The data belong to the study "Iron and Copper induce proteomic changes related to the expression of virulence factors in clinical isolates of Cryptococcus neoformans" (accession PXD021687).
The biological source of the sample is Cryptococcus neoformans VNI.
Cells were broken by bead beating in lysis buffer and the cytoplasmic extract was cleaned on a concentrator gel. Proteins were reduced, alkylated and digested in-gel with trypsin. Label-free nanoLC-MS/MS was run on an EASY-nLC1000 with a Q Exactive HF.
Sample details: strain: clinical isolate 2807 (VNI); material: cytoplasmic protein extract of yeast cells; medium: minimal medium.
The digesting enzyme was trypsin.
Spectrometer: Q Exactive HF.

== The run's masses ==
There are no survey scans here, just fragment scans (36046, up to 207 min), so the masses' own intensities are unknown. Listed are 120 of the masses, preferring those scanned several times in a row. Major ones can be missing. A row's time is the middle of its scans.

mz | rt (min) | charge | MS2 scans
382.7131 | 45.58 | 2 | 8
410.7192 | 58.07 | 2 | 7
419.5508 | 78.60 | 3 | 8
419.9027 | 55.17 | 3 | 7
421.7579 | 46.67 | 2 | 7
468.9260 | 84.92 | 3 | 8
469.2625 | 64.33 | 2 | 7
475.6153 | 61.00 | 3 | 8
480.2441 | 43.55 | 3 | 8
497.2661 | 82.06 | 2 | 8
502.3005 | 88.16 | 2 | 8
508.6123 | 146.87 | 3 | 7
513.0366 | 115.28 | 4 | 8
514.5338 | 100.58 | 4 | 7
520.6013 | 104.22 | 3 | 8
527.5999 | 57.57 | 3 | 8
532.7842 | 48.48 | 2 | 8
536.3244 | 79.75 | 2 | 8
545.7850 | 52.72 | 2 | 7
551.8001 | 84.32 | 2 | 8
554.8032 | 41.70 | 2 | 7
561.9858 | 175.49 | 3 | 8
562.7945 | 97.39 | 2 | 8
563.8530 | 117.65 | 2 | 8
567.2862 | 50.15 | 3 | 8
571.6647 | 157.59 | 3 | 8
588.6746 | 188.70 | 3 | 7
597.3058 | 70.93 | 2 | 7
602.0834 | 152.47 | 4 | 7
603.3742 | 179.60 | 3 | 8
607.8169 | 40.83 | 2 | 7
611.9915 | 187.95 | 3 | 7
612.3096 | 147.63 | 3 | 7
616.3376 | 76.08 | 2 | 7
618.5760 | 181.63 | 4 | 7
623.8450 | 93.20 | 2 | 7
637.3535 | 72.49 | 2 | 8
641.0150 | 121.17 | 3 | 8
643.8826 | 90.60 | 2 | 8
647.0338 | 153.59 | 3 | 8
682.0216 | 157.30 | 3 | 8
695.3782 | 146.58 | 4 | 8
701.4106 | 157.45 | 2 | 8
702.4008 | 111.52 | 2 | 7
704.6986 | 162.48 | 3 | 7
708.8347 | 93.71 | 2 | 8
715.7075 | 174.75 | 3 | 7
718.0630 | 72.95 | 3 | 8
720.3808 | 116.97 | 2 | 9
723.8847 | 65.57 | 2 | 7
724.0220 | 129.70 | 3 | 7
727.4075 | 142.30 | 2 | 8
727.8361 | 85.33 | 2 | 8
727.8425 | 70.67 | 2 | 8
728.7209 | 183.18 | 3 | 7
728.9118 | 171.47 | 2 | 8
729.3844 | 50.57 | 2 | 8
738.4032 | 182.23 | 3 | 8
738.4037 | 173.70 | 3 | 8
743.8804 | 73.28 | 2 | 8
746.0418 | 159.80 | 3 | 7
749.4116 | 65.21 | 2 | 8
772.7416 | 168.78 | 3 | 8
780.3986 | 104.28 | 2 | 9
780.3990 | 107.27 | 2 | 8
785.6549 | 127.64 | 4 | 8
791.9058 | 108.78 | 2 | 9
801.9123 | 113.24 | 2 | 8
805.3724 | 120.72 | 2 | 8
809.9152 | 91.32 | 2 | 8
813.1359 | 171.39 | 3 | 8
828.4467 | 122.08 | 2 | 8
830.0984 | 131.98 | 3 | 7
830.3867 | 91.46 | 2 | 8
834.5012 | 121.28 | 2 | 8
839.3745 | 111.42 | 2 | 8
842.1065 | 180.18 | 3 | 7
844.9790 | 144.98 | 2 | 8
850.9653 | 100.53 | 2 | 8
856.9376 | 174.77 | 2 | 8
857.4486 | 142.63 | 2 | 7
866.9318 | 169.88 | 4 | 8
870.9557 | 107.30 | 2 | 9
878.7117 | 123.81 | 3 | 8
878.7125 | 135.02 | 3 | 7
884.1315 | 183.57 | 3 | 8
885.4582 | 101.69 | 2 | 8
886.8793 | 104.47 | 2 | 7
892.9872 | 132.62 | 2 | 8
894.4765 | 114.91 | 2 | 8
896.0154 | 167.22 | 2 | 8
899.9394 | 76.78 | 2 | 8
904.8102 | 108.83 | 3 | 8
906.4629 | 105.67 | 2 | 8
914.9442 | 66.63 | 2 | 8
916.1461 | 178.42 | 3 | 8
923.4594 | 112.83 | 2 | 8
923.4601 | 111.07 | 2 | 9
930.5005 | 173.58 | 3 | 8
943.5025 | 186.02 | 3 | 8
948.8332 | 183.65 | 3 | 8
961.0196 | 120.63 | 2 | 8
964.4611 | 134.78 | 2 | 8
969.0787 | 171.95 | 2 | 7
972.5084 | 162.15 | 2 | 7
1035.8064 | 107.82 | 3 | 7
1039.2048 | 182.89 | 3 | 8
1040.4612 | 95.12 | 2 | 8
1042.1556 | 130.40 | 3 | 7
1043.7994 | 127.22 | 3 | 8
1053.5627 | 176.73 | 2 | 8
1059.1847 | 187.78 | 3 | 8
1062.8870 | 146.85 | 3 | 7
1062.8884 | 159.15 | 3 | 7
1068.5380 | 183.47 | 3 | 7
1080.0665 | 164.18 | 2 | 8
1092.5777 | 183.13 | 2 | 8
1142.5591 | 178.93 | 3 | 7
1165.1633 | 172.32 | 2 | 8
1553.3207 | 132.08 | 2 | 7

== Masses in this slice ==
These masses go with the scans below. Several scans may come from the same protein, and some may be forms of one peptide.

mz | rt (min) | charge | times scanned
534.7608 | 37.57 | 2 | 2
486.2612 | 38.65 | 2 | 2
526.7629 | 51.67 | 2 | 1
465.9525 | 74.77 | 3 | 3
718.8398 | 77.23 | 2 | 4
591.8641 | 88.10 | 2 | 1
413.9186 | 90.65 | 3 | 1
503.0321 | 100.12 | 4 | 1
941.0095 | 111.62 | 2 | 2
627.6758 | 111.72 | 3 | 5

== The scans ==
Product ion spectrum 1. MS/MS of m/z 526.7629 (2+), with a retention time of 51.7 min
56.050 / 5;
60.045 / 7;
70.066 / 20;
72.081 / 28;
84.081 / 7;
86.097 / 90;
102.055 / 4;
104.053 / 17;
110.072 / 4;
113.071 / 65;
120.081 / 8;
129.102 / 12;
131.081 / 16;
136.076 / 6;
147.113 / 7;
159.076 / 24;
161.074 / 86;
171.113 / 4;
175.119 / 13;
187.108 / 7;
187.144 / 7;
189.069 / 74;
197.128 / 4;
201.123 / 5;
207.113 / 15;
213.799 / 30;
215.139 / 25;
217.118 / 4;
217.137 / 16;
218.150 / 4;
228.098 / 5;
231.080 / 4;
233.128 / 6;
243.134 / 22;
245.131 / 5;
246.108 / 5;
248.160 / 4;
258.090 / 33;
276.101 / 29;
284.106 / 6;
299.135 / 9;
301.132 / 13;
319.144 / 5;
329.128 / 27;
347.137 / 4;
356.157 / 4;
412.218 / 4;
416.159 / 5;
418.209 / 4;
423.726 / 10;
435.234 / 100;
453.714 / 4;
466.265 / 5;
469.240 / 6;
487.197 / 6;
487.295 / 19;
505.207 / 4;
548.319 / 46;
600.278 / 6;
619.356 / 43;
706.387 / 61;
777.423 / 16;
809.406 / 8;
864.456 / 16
Proposed sequence: GMSASALPYR
Chance of being right: 0.99
Protein: Small subunit ribosomal protein S13e (CNAG_01153, J9VKK2)
Peaks accounted for: imm S at 60.045 | imm P at 70.066 | imm L/I at 86.097 | imm M at 104.053 | int(SA-CO) at 131.081 | imm Y at 136.076 | int(SA) at 159.076 | a2 at 161.074 | y1 at 175.119 | b2 at 189.069 | int(SAS-H2O) at 228.098 | int(SAS) at 246.108 | b3-H2O at 258.090 | b3 at 276.101 | a4 at 319.144 | b4-H2O at 329.128 | b4 at 347.137 | b5-H2O at 416.159 | y3-NH3 at 418.209 | y8-H2O 2+ at 423.726 | y3 at 435.234 | b6-H2O at 487.197 | b6 at 505.207 | y4 at 548.319 | b7-H2O at 600.278 | y5 at 619.356 | y6 at 706.387 | y7 at 777.423 | y8 at 864.456

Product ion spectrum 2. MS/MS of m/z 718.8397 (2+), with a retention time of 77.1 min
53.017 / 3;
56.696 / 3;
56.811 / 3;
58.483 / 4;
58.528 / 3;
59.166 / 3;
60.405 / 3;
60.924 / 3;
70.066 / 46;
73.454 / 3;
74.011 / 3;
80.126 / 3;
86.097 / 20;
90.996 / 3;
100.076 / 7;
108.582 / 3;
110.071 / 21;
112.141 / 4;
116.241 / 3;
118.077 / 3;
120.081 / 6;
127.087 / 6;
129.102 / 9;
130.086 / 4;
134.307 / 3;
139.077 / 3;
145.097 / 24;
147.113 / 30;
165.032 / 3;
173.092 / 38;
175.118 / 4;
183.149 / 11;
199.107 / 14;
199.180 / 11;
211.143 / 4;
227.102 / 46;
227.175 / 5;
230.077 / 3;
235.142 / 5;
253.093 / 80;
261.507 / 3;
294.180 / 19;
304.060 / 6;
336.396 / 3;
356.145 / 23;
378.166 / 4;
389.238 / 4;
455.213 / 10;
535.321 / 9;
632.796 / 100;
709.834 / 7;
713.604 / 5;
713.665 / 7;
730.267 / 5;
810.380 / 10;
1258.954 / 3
Proposed sequence: ATPEEVC(cam)DQIFK
Chance of being right: 0.90
Protein: Small subunit ribosomal protein S13e (CNAG_01153, J9VKK2)
Peaks accounted for: imm P at 70.066 | imm L/I at 86.097 | imm F at 120.081 | y1-H2O at 129.102 | y1-NH3 at 130.086 | a2 at 145.097 | y1 at 147.113 | b2 at 173.092 | int(TP) at 199.107 | int(PE) at 227.102 | y2 at 294.180 | int(PEE) at 356.145 | int(PEEV) at 455.213 | y4 at 535.321 | y10 2+ at 632.796 | prec-H2O 2+ at 709.834 | int(PEEVC(cam)D) at 730.267 | y6 at 810.380

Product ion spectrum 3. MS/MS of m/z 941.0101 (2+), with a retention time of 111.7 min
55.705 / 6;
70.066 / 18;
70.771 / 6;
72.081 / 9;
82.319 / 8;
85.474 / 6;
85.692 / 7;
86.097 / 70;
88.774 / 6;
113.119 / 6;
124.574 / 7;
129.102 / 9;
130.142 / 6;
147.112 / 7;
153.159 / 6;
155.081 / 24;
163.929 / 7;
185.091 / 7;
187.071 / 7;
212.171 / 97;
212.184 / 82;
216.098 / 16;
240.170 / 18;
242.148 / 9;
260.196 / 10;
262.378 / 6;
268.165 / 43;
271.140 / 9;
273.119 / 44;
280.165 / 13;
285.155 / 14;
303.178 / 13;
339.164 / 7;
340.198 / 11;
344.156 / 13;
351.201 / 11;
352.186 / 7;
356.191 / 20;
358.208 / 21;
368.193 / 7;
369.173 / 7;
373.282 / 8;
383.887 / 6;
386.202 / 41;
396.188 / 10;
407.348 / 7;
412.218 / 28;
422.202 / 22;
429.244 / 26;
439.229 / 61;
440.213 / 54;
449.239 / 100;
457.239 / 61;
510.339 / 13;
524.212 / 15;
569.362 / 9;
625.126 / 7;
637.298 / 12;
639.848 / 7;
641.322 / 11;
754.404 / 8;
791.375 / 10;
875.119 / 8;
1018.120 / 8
Proposed sequence: TNGLAPSIPEDLYHLIK
Chance of being right: 0.99
Protein: Small subunit ribosomal protein S13e (CNAG_01153, J9VKK2)
Peaks accounted for: imm P at 70.066 | imm L/I at 86.097 | y1-H2O at 129.102 | y1 at 147.112 | b2 at 216.098 | int(GLA) at 242.148 | y2 at 260.196 | b3 at 273.119 | int(NGL) at 285.155 | int(NGLA) at 356.191 | a4 at 358.208 | b4-H2O at 368.193 | b4-NH3 at 369.173 | y3 at 373.282 | b4 at 386.202 | a5 at 429.244 | b5-H2O at 439.229 | b5-NH3 at 440.213 | b5 at 457.239 | y4 at 510.339 | b7 at 641.322 | b8 at 754.404

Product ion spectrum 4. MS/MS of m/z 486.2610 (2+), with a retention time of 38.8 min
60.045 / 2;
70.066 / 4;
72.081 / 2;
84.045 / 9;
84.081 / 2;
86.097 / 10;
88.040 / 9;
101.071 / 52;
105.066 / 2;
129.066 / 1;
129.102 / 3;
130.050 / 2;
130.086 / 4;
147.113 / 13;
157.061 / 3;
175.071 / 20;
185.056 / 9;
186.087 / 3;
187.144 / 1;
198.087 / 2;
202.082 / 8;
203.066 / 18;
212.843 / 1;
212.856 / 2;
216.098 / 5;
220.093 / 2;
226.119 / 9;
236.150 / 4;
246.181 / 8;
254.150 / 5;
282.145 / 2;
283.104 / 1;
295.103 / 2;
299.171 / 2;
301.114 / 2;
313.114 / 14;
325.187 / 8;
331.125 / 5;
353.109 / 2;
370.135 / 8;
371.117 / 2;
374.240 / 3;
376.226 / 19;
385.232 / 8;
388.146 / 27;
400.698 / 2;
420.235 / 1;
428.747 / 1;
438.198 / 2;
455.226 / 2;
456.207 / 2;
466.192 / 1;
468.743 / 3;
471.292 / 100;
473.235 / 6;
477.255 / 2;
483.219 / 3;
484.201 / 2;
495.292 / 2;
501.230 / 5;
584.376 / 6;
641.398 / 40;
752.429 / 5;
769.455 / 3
Proposed sequence: DSQGIPQVK
Chance of being right: 0.99
Protein: Small subunit ribosomal protein S13e (CNAG_01153, J9VKK2)
Peaks accounted for: imm S at 60.045 | imm P at 70.066 | imm V at 72.081 | imm Q-NH3 at 84.045 | imm K-NH3 at 84.081 | imm L/I at 86.097 | a1 at 88.040 | imm Q at 101.071 | y1-H2O at 129.102 | y1-NH3 at 130.086 | y1 at 147.113 | a2 at 175.071 | b2-H2O at 185.056 | int(QG) at 186.087 | int(SQ-H2O) at 198.087 | b2 at 203.066 | int(SQ) at 216.098 | int(PQ) at 226.119 | y4 2+ at 236.150 | y2 at 246.181 | int(QGI) at 299.171 | b3-H2O at 313.114 | int(PQV) at 325.187 | b3 at 331.125 | b4-H2O at 370.135 | b4-NH3 at 371.117 | y3 at 374.240 | y7 2+ at 385.232 | b4 at 388.146 | y8-NH3 2+ at 420.235 | y8 2+ at 428.747 | y4 at 471.292 | a5 at 473.235 | prec-H2O 2+ at 477.255 | b5-H2O at 483.219 | b5-NH3 at 484.201 | b5 at 501.230 | y5 at 584.376 | y6 at 641.398 | y7-NH3 at 752.429 | y7 at 769.455

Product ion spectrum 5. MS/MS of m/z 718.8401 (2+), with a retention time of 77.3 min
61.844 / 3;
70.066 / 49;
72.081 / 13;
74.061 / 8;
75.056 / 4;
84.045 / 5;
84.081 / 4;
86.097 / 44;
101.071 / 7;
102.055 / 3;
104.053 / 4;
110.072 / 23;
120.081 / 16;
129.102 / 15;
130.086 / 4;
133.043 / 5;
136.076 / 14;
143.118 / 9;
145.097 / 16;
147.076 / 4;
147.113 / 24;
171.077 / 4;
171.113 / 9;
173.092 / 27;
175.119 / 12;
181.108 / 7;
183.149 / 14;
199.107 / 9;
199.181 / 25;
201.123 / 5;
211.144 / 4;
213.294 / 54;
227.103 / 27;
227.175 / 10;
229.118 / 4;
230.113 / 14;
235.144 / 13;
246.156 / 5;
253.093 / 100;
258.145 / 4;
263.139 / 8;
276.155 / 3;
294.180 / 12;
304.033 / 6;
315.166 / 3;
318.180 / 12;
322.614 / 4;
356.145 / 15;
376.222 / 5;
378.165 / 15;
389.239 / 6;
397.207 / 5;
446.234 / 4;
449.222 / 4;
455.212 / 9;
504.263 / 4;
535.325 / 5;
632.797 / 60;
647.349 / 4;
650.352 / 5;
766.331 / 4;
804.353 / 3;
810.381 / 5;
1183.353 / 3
Same precursor as scan 2 and at about the same time. Recurring here: that scan's b2, y1, y2, y4, y6 and y10 2+.
Proposed sequence: ATPEEVC(cam)DQIFK
Chance of being right: 0.99
Protein: Small subunit ribosomal protein S13e (CNAG_01153, J9VKK2)
Peaks accounted for: imm P at 70.066 | imm V at 72.081 | imm T at 74.061 | imm E-H2O at 84.045 | imm K-NH3 at 84.081 | imm L/I at 86.097 | imm Q at 101.071 | imm E at 102.055 | imm F at 120.081 | y1-H2O at 129.102 | y1-NH3 at 130.086 | imm C(cam) at 133.043 | a2 at 145.097 | y1 at 147.113 | b2 at 173.092 | y2 at 294.180 | int(PEE) at 356.145 | int(PEEV) at 455.212 | y4 at 535.325 | y10 2+ at 632.797 | y5 at 650.352 | y6 at 810.381

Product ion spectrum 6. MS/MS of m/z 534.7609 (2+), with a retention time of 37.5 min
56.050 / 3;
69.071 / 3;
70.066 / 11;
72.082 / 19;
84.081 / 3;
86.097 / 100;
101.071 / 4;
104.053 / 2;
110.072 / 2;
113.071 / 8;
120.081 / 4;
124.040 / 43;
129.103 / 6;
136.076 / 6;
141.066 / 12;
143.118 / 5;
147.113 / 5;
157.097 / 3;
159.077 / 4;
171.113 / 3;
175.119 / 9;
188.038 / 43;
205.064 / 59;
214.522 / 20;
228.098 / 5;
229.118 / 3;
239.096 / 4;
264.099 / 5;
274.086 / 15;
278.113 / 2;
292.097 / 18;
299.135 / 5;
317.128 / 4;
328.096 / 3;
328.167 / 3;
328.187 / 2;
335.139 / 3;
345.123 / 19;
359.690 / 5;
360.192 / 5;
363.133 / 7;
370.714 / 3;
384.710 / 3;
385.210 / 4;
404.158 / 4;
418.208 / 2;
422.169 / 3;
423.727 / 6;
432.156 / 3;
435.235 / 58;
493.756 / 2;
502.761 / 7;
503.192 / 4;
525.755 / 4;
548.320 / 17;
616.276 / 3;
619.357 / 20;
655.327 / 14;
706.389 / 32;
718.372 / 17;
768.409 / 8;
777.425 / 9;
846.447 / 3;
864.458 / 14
Compared with scan 1, the neutral mass is about 16.00 Da heavier. Recurring here: scan 1's y1, y3, y4, y5, y6, y7 and y8. Shifted by that mass: scan 1's b2 to 205.064, b3 to 292.097, b4 to 363.133.
Proposed sequence: GM(ox)SASALPYR
Chance of being right: 0.99
Protein: Small subunit ribosomal protein S13e (CNAG_01153, J9VKK2)
Peaks accounted for: imm P at 70.066 | imm L/I at 86.097 | imm M at 104.053 | imm Y at 136.076 | b2-CH4SO at 141.066 | int(SA) at 159.077 | y1 at 175.119 | b2 at 205.064 | b3-CH4SO at 228.098 | a3 at 264.099 | b3-H2O at 274.086 | b3 at 292.097 | b4-CH4SO at 299.135 | a4 at 335.139 | b4-H2O at 345.123 | b4 at 363.133 | y3-NH3 at 418.208 | y8-H2O 2+ at 423.727 | b5-H2O at 432.156 | y3 at 435.235 | prec-CH4SO 2+ at 502.761 | b6-H2O at 503.192 | prec-H2O 2+ at 525.755 | y4 at 548.320 | b7-H2O at 616.276 | y5 at 619.357 | y6 at 706.389 | y7 at 777.425 | y8-H2O at 846.447 | y8 at 864.458

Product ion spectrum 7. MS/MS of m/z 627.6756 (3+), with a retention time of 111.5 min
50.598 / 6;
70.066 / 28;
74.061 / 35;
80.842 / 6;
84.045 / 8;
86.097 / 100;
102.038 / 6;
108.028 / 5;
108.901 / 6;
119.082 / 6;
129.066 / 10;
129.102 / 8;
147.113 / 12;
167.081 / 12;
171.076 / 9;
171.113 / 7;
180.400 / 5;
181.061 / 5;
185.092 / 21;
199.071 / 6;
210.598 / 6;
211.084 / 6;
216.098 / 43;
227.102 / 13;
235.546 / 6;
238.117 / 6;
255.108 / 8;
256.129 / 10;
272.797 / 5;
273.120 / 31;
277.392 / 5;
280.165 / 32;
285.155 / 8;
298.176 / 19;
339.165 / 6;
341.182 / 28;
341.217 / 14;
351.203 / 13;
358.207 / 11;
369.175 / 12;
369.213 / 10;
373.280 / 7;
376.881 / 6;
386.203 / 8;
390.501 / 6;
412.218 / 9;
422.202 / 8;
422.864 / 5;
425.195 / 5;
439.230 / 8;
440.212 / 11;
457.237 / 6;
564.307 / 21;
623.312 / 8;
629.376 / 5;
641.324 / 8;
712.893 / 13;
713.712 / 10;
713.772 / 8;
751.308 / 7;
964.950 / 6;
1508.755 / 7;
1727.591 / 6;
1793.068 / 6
The same neutral mass as scan 3, in a different charge state and at about the same time. The peaks in common include scan 3's b2, b3, b4, b5, b7, y1 and y3.
Proposed sequence: TNGLAPSIPEDLYHLIK
Chance of being right: 0.99
Protein: Small subunit ribosomal protein S13e (CNAG_01153, J9VKK2)
Peaks accounted for: imm P at 70.066 | y1 2+ at 74.061 | imm E-H2O at 84.045 | imm L/I at 86.097 | y1-H2O at 129.102 | y1 at 147.113 | int(PS-H2O) at 167.081 | int(GL) at 171.113 | int(PS) at 185.092 | b2-NH3 at 199.071 | b2 at 216.098 | int(PE) at 227.102 | int(APS-H2O) at 238.117 | b3-H2O at 255.108 | int(APS) at 256.129 | b3 at 273.120 | int(PSI-H2O) at 280.165 | int(NGL) at 285.155 | int(PSI) at 298.176 | a4 at 358.207 | b4-NH3 at 369.175 | int(LAPS) at 369.213 | y3 at 373.280 | b4 at 386.203 | b5-H2O at 439.230 | b5-NH3 at 440.212 | b5 at 457.237 | y9 2+ at 564.307 | b7-H2O at 623.312 | b7 at 641.324 | y12 2+ at 712.893

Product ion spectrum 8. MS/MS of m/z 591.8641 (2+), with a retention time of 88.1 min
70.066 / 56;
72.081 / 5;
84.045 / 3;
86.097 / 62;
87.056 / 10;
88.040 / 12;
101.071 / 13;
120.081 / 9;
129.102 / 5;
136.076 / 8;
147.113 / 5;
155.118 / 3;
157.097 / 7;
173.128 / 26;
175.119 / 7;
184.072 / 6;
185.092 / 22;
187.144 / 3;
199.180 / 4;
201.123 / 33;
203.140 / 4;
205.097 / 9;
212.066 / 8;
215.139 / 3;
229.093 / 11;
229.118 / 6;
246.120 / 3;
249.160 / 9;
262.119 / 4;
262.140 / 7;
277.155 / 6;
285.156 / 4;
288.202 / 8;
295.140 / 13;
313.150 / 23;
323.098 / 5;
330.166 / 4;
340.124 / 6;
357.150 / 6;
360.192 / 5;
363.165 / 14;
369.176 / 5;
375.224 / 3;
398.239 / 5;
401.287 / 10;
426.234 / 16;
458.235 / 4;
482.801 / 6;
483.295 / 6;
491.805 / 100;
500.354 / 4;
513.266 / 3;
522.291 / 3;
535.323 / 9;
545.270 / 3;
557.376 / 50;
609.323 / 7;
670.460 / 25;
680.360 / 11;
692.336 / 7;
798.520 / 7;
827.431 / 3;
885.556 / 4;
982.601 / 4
Proposed sequence: LSPSQIGVILR
Chance of being right: 0.99
Protein: Small subunit ribosomal protein S13e (CNAG_01153, J9VKK2)
Peaks accounted for: imm P at 70.066 | imm V at 72.081 | imm Q-NH3 at 84.045 | imm L/I at 86.097 | imm Q at 101.071 | int(GV-CO) at 129.102 | int(GV) at 157.097 | a2 at 173.128 | y1 at 175.119 | int(SP) at 185.092 | b2 at 201.123 | y2 at 288.202 | int(PSQ-H2O) at 295.140 | int(PSQ) at 313.150 | int(QIGV) at 398.239 | y3 at 401.287 | int(PSQI) at 426.234 | y9-H2O 2+ at 482.801 | y9-NH3 2+ at 483.295 | y9 2+ at 491.805 | y4 at 500.354 | b5 at 513.266 | y10 2+ at 535.323 | y5 at 557.376 | b6-NH3 at 609.323 | y6 at 670.460 | y7 at 798.520 | y8 at 885.556 | y9 at 982.601

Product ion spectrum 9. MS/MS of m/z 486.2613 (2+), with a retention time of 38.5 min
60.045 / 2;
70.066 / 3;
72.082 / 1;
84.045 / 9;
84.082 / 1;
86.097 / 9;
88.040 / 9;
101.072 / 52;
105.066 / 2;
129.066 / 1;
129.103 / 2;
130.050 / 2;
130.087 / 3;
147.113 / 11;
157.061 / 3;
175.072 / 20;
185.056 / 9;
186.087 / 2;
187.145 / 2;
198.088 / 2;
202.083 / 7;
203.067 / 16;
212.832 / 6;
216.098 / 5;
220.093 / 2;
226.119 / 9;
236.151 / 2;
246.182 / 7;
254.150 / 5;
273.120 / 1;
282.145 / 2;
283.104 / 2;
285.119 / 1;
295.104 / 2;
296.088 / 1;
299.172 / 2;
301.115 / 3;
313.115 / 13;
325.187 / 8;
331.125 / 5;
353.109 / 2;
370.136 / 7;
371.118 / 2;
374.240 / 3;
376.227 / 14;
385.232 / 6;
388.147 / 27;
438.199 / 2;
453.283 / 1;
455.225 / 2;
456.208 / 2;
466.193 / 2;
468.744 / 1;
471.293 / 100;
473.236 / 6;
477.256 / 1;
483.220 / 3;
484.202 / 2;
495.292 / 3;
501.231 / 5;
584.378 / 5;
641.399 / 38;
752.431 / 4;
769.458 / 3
The same precursor as scan 4 and at about the same time. Shared peaks include scan 4's y2, y3, y4, y4 2+, y5, y6, y7 and y7 2+.
Proposed sequence: DSQGIPQVK
Chance of being right: 0.99
Protein: Small subunit ribosomal protein S13e (CNAG_01153, J9VKK2)
Peaks accounted for: imm S at 60.045 | imm P at 70.066 | imm V at 72.082 | imm Q-NH3 at 84.045 | imm K-NH3 at 84.082 | imm L/I at 86.097 | a1 at 88.040 | imm Q at 101.072 | y1-H2O at 129.103 | y1-NH3 at 130.087 | y1 at 147.113 | a2 at 175.072 | b2-H2O at 185.056 | int(QG) at 186.087 | int(SQ-H2O) at 198.088 | b2 at 203.067 | int(SQ) at 216.098 | int(PQ) at 226.119 | y4 2+ at 236.151 | y2 at 246.182 | int(SQG) at 273.120 | int(QGI) at 299.172 | b3-H2O at 313.115 | int(PQV) at 325.187 | b3 at 331.125 | b4-H2O at 370.136 | b4-NH3 at 371.118 | y3 at 374.240 | y7 2+ at 385.232 | b4 at 388.147 | y4-H2O at 453.283 | y4 at 471.293 | a5 at 473.236 | prec-H2O 2+ at 477.256 | b5-H2O at 483.220 | b5-NH3 at 484.202 | b5 at 501.231 | y5 at 584.378 | y6 at 641.399 | y7-NH3 at 752.431 | y7 at 769.458

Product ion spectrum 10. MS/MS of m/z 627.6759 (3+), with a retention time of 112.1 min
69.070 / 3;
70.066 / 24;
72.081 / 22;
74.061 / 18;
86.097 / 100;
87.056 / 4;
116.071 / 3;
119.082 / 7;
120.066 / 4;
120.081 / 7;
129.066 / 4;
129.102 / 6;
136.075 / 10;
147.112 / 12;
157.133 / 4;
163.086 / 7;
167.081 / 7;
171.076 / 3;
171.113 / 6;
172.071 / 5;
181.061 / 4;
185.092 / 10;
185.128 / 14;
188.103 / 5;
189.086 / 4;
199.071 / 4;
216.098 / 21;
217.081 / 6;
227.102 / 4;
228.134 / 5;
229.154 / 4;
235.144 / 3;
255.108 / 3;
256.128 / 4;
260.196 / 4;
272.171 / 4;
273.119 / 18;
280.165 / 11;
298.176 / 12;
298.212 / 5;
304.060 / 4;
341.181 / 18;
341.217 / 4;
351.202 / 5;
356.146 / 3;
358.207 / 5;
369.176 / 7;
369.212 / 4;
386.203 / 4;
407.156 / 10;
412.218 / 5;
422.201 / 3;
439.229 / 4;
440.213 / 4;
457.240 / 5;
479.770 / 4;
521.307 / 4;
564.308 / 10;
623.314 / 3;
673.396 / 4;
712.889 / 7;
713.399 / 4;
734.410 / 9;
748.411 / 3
The same neutral mass as scan 3, at another charge and at about the same time. Recurring here: scan 3's b2, b3, b4, b5, y1 and y2.
Proposed sequence: TNGLAPSIPEDLYHLIK
Chance of being right: 0.99
Protein: Small subunit ribosomal protein S13e (CNAG_01153, J9VKK2)
Peaks accounted for: imm P at 70.066 | y1 2+ at 74.061 | imm L/I at 86.097 | imm N at 87.056 | y1-H2O at 129.102 | imm Y at 136.075 | y1 at 147.112 | int(LA-CO) at 157.133 | int(PS-H2O) at 167.081 | int(GL) at 171.113 | int(NG) at 172.071 | int(PS) at 185.092 | int(LA) at 185.128 | a2 at 188.103 | b2-NH3 at 199.071 | b2 at 216.098 | int(PE) at 227.102 | b3-H2O at 255.108 | int(APS) at 256.128 | y2 at 260.196 | b3 at 273.119 | int(PSI-H2O) at 280.165 | int(PSI) at 298.176 | a4 at 358.207 | b4-NH3 at 369.176 | int(LAPS) at 369.212 | b4 at 386.203 | b5-H2O at 439.229 | b5-NH3 at 440.213 | b5 at 457.240 | y9 2+ at 564.308 | b7-H2O at 623.314 | y5 at 673.396 | y12 2+ at 712.889 | y13 2+ at 748.411

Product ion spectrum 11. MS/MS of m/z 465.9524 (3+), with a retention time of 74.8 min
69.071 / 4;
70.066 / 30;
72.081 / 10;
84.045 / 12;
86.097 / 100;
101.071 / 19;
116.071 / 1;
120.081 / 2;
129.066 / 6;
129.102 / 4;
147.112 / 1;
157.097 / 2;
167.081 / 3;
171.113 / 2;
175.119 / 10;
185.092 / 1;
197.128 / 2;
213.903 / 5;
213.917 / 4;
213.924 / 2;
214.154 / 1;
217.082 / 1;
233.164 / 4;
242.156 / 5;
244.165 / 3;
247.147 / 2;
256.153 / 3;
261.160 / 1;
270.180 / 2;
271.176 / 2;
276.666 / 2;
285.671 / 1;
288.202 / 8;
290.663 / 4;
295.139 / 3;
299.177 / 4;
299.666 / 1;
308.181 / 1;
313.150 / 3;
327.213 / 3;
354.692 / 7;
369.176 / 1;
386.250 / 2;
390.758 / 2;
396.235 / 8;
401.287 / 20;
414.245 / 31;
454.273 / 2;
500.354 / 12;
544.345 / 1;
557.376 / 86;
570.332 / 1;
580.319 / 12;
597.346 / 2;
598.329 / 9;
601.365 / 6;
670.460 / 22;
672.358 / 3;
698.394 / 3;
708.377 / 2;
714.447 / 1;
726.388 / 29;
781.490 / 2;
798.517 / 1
Relative to scan 8, this peptide measures about 213.12 Da heavier. The peaks in common include scan 8's y1, y2, y3, y4, y5, y6 and y7. Moved by the same mass: that scan's b2 to 414.245 (b4 here), b5 to 726.388 (b7 here).
Proposed sequence: RGLSPSQIGVILR
Chance of being right: 0.99
Protein: Small subunit ribosomal protein S13e (CNAG_01153, J9VKK2)
Peaks accounted for: imm P at 70.066 | imm V at 72.081 | imm Q-NH3 at 84.045 | imm L/I at 86.097 | imm Q at 101.071 | int(GV-CO) at 129.102 | int(GV) at 157.097 | int(SP-H2O) at 167.081 | int(GL) at 171.113 | y1 at 175.119 | int(SP) at 185.092 | b5-H2O 2+ at 247.147 | b5 2+ at 256.153 | int(IGV) at 270.180 | y2-NH3 at 271.176 | y2 at 288.202 | b6-H2O 2+ at 290.663 | int(PSQ-H2O) at 295.139 | b6 2+ at 299.666 | int(PSQ) at 313.150 | b3 at 327.213 | b7-H2O 2+ at 354.692 | a4 at 386.250 | b4-H2O at 396.235 | y3 at 401.287 | b4 at 414.245 | y4 at 500.354 | y5 at 557.376 | a6 at 570.332 | b6-H2O at 580.319 | b6 at 598.329 | y6 at 670.460 | a7 at 698.394 | b7-H2O at 708.377 | b7 at 726.388 | y7-NH3 at 781.490 | y7 at 798.517

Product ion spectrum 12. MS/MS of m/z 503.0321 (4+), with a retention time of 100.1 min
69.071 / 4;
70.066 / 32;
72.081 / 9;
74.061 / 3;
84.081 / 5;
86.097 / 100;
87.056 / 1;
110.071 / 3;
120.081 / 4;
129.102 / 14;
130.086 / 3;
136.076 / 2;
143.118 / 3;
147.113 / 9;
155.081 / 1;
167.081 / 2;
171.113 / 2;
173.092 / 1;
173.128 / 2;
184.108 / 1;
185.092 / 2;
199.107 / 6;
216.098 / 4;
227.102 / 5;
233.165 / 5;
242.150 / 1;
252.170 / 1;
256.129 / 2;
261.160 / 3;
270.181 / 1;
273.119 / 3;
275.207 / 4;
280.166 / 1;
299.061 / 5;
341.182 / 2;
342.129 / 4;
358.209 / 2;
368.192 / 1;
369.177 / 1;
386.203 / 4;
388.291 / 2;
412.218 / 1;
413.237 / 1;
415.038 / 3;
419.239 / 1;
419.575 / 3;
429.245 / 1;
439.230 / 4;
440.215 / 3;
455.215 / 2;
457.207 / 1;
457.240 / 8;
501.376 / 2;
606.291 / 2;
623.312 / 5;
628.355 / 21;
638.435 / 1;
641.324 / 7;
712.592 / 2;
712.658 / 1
Against scan 10, the neutral mass is about 128.09 Da heavier. Shared peaks include scan 10's b2, b3, b4, b5, y1 and y1 2+. Moved by the same mass, divided by the ion's charge: that scan's y2 to 388.291 (y3 here), y9 2+ to 628.355 (y10 2+ here).
Proposed sequence: TNGLAPSIPEDLYHLIKK
Chance of being right: 0.99
Protein: Small subunit ribosomal protein S13e (CNAG_01153, J9VKK2)
Peaks accounted for: imm P at 70.066 | y1 2+ at 74.061 | imm K-NH3 at 84.081 | imm L/I at 86.097 | imm N at 87.056 | imm H at 110.071 | y1-H2O at 129.102 | y1-NH3 at 130.086 | imm Y at 136.076 | int(GL-CO) at 143.118 | y1 at 147.113 | int(PS-H2O) at 167.081 | int(GL) at 171.113 | int(PS) at 185.092 | int(PE-CO) at 199.107 | b2 at 216.098 | int(PE) at 227.102 | int(GLA) at 242.150 | int(APS) at 256.129 | b3 at 273.119 | y2 at 275.207 | int(PED) at 342.129 | a4 at 358.209 | b4-H2O at 368.192 | b4-NH3 at 369.177 | b4 at 386.203 | y3 at 388.291 | y10 3+ at 419.239 | a5 at 429.245 | b5-H2O at 439.230 | b5-NH3 at 440.215 | int(IPED) at 455.215 | b5 at 457.240 | y4 at 501.376 | b7-H2O at 623.312 | y10 2+ at 628.355 | y5 at 638.435 | b7 at 641.324

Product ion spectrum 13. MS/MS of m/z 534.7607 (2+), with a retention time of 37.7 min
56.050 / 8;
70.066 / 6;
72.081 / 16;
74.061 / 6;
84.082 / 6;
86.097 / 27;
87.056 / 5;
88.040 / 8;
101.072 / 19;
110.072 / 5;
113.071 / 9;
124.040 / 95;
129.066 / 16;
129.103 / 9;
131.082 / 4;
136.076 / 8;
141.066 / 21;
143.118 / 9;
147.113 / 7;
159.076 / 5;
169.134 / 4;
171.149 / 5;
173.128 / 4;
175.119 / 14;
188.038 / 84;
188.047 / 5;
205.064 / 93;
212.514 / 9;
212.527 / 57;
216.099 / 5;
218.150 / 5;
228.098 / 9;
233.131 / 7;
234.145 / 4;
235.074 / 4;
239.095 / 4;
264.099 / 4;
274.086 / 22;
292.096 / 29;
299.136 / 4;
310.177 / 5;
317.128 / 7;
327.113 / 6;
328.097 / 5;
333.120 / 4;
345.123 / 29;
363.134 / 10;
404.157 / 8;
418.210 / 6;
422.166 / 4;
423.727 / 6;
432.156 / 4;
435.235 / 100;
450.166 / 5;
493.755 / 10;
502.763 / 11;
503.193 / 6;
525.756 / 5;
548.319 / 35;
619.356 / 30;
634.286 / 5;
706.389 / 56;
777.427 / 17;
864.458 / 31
The same precursor as scan 6 and at about the same time. The peaks in common include that scan's b4, y1, y3, y4, y5, y6, y7 and y8.
Proposed sequence: GM(ox)SASALPYR
Chance of being right: 0.99
Protein: Small subunit ribosomal protein S13e (CNAG_01153, J9VKK2)
Peaks accounted for: imm P at 70.066 | imm L/I at 86.097 | int(SA-CO) at 131.082 | imm Y at 136.076 | b2-CH4SO at 141.066 | int(SA) at 159.076 | y1 at 175.119 | b2 at 205.064 | b3-CH4SO at 228.098 | int(M(ox)S) at 235.074 | a3 at 264.099 | b3-H2O at 274.086 | b3 at 292.096 | b4-CH4SO at 299.136 | b4-H2O at 345.123 | b4 at 363.134 | y3-NH3 at 418.210 | y8-H2O 2+ at 423.727 | b5-H2O at 432.156 | y3 at 435.235 | b5 at 450.166 | prec-CH4SO 2+ at 502.763 | b6-H2O at 503.193 | prec-H2O 2+ at 525.756 | y4 at 548.319 | y5 at 619.356 | b7 at 634.286 | y6 at 706.389 | y7 at 777.427 | y8 at 864.458

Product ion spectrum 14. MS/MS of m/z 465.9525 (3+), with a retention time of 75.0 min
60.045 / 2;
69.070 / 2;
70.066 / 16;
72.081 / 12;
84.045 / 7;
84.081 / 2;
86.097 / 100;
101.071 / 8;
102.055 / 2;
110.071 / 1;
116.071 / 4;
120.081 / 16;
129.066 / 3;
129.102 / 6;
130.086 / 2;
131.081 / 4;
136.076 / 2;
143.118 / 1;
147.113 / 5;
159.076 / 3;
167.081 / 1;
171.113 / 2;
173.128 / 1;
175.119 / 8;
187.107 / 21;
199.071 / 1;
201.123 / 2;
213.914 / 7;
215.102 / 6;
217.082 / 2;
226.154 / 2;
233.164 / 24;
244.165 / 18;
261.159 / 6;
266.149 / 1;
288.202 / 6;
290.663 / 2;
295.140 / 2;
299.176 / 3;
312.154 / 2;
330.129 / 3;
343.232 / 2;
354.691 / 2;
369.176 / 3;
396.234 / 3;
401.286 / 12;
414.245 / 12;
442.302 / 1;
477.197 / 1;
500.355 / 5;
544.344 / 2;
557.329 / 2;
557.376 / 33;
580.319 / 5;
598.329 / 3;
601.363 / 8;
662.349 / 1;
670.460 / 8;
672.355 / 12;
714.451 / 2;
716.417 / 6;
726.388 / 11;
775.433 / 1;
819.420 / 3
The same precursor as scan 11 and at about the same time. Recurring here: scan 11's b6, b7, y1, y2, y3, y4, y5 and y6.
Proposed sequence: RGLSPSQIGVILR
Chance of being right: 0.99
Protein: Small subunit ribosomal protein S13e (CNAG_01153, J9VKK2)
Peaks accounted for: imm S at 60.045 | imm P at 70.066 | imm V at 72.081 | imm Q-NH3 at 84.045 | imm L/I at 86.097 | imm Q at 101.071 | int(GL-CO) at 143.118 | int(GL) at 171.113 | int(LS-CO) at 173.128 | y1 at 175.119 | int(LS) at 201.123 | y2 at 288.202 | b6-H2O 2+ at 290.663 | b7-H2O 2+ at 354.691 | b4-H2O at 396.234 | y3 at 401.286 | b4 at 414.245 | y4 at 500.355 | y5 at 557.376 | b6-H2O at 580.319 | b6 at 598.329 | y6 at 670.460 | b7 at 726.388
Likely interfering peptide: LFDDVVPK, 2+, precursor 466.76. Ions: y1 at 147.113 | y2 at 244.165 | b2 at 261.159 | y3 at 343.232 | y4 at 442.302 | y5 at 557.329 | y6 at 672.355 | y7 at 819.420

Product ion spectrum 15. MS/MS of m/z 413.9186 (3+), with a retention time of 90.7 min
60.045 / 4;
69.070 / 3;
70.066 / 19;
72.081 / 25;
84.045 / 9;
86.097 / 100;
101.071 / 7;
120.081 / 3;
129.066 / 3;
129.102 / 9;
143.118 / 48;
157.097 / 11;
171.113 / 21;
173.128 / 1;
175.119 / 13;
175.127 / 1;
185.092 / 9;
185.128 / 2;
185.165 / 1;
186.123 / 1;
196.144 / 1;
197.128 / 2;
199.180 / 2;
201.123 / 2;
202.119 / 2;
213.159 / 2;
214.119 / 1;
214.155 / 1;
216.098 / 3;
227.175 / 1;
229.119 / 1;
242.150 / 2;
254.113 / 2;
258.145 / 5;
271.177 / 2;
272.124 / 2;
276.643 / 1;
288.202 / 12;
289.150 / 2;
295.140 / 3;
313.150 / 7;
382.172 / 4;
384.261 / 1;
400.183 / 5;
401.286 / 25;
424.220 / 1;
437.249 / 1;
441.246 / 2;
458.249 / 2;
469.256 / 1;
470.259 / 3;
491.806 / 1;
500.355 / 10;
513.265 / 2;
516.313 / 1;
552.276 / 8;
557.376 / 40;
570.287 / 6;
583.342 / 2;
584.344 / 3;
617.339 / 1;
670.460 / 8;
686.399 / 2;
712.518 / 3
Against scan 8, the neutral mass is about 57.02 Da heavier. The peaks in common include scan 8's y1, y2, y3, y4, y5, y6 and y9 2+. Moved by the same mass: scan 8's b2 to 258.145 (b3 here), b5 to 570.287 (b6 here).
Proposed sequence: GLSPSQIGVILR
Chance of being right: 0.99
Protein: Small subunit ribosomal protein S13e (CNAG_01153, J9VKK2)
Peaks accounted for: imm S at 60.045 | imm P at 70.066 | imm V at 72.081 | imm Q-NH3 at 84.045 | imm L/I at 86.097 | imm Q at 101.071 | int(GV-CO) at 129.102 | a2 at 143.118 | int(GV) at 157.097 | b2 at 171.113 | int(LS-CO) at 173.128 | y1 at 175.119 | int(SP) at 185.092 | int(VI-CO) at 185.165 | int(IL-CO) at 199.180 | int(LS) at 201.123 | int(VI) at 213.159 | int(QI-CO) at 214.155 | int(SQ) at 216.098 | int(IL) at 227.175 | int(QI) at 242.150 | int(SPS-H2O) at 254.113 | b3 at 258.145 | y2-NH3 at 271.177 | int(SPS) at 272.124 | y2 at 288.202 | int(PSQ-H2O) at 295.140 | int(PSQ) at 313.150 | y3-NH3 at 384.261 | int(SPSQ) at 400.183 | y3 at 401.286 | b5-H2O at 424.220 | y9 2+ at 491.806 | y4 at 500.355 | b6-H2O at 552.276 | y5 at 557.376 | b6 at 570.287 | y6 at 670.460

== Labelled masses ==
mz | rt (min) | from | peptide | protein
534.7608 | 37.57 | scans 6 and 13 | GM(ox)SASALPYR | Small subunit ribosomal protein S13e (J9VKK2)
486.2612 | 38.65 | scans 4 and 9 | DSQGIPQVK | Small subunit ribosomal protein S13e (J9VKK2)
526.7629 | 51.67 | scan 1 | GMSASALPYR | Small subunit ribosomal protein S13e (J9VKK2)
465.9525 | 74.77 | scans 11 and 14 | RGLSPSQIGVILR | Small subunit ribosomal protein S13e (J9VKK2)
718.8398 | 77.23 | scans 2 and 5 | ATPEEVC(cam)DQIFK | Small subunit ribosomal protein S13e (J9VKK2)
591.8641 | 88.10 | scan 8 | LSPSQIGVILR | Small subunit ribosomal protein S13e (J9VKK2)
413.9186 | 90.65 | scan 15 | GLSPSQIGVILR | Small subunit ribosomal protein S13e (J9VKK2)
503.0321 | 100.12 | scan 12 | TNGLAPSIPEDLYHLIKK | Small subunit ribosomal protein S13e (J9VKK2)
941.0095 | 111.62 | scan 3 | TNGLAPSIPEDLYHLIK | Small subunit ribosomal protein S13e (J9VKK2)
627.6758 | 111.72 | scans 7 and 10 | TNGLAPSIPEDLYHLIK | Small subunit ribosomal protein S13e (J9VKK2)

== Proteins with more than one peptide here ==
- Scans 1, 2, 3, 4, 5, 6, 7, 8, 9, 10, 11, 12, 13, 14 and 15: 8 peptides of Small subunit ribosomal protein S13e (CNAG_01153, J9VKK2). These scans cover residues 10-19, 28-39, 43-64 and 77-94 of its 151 residues.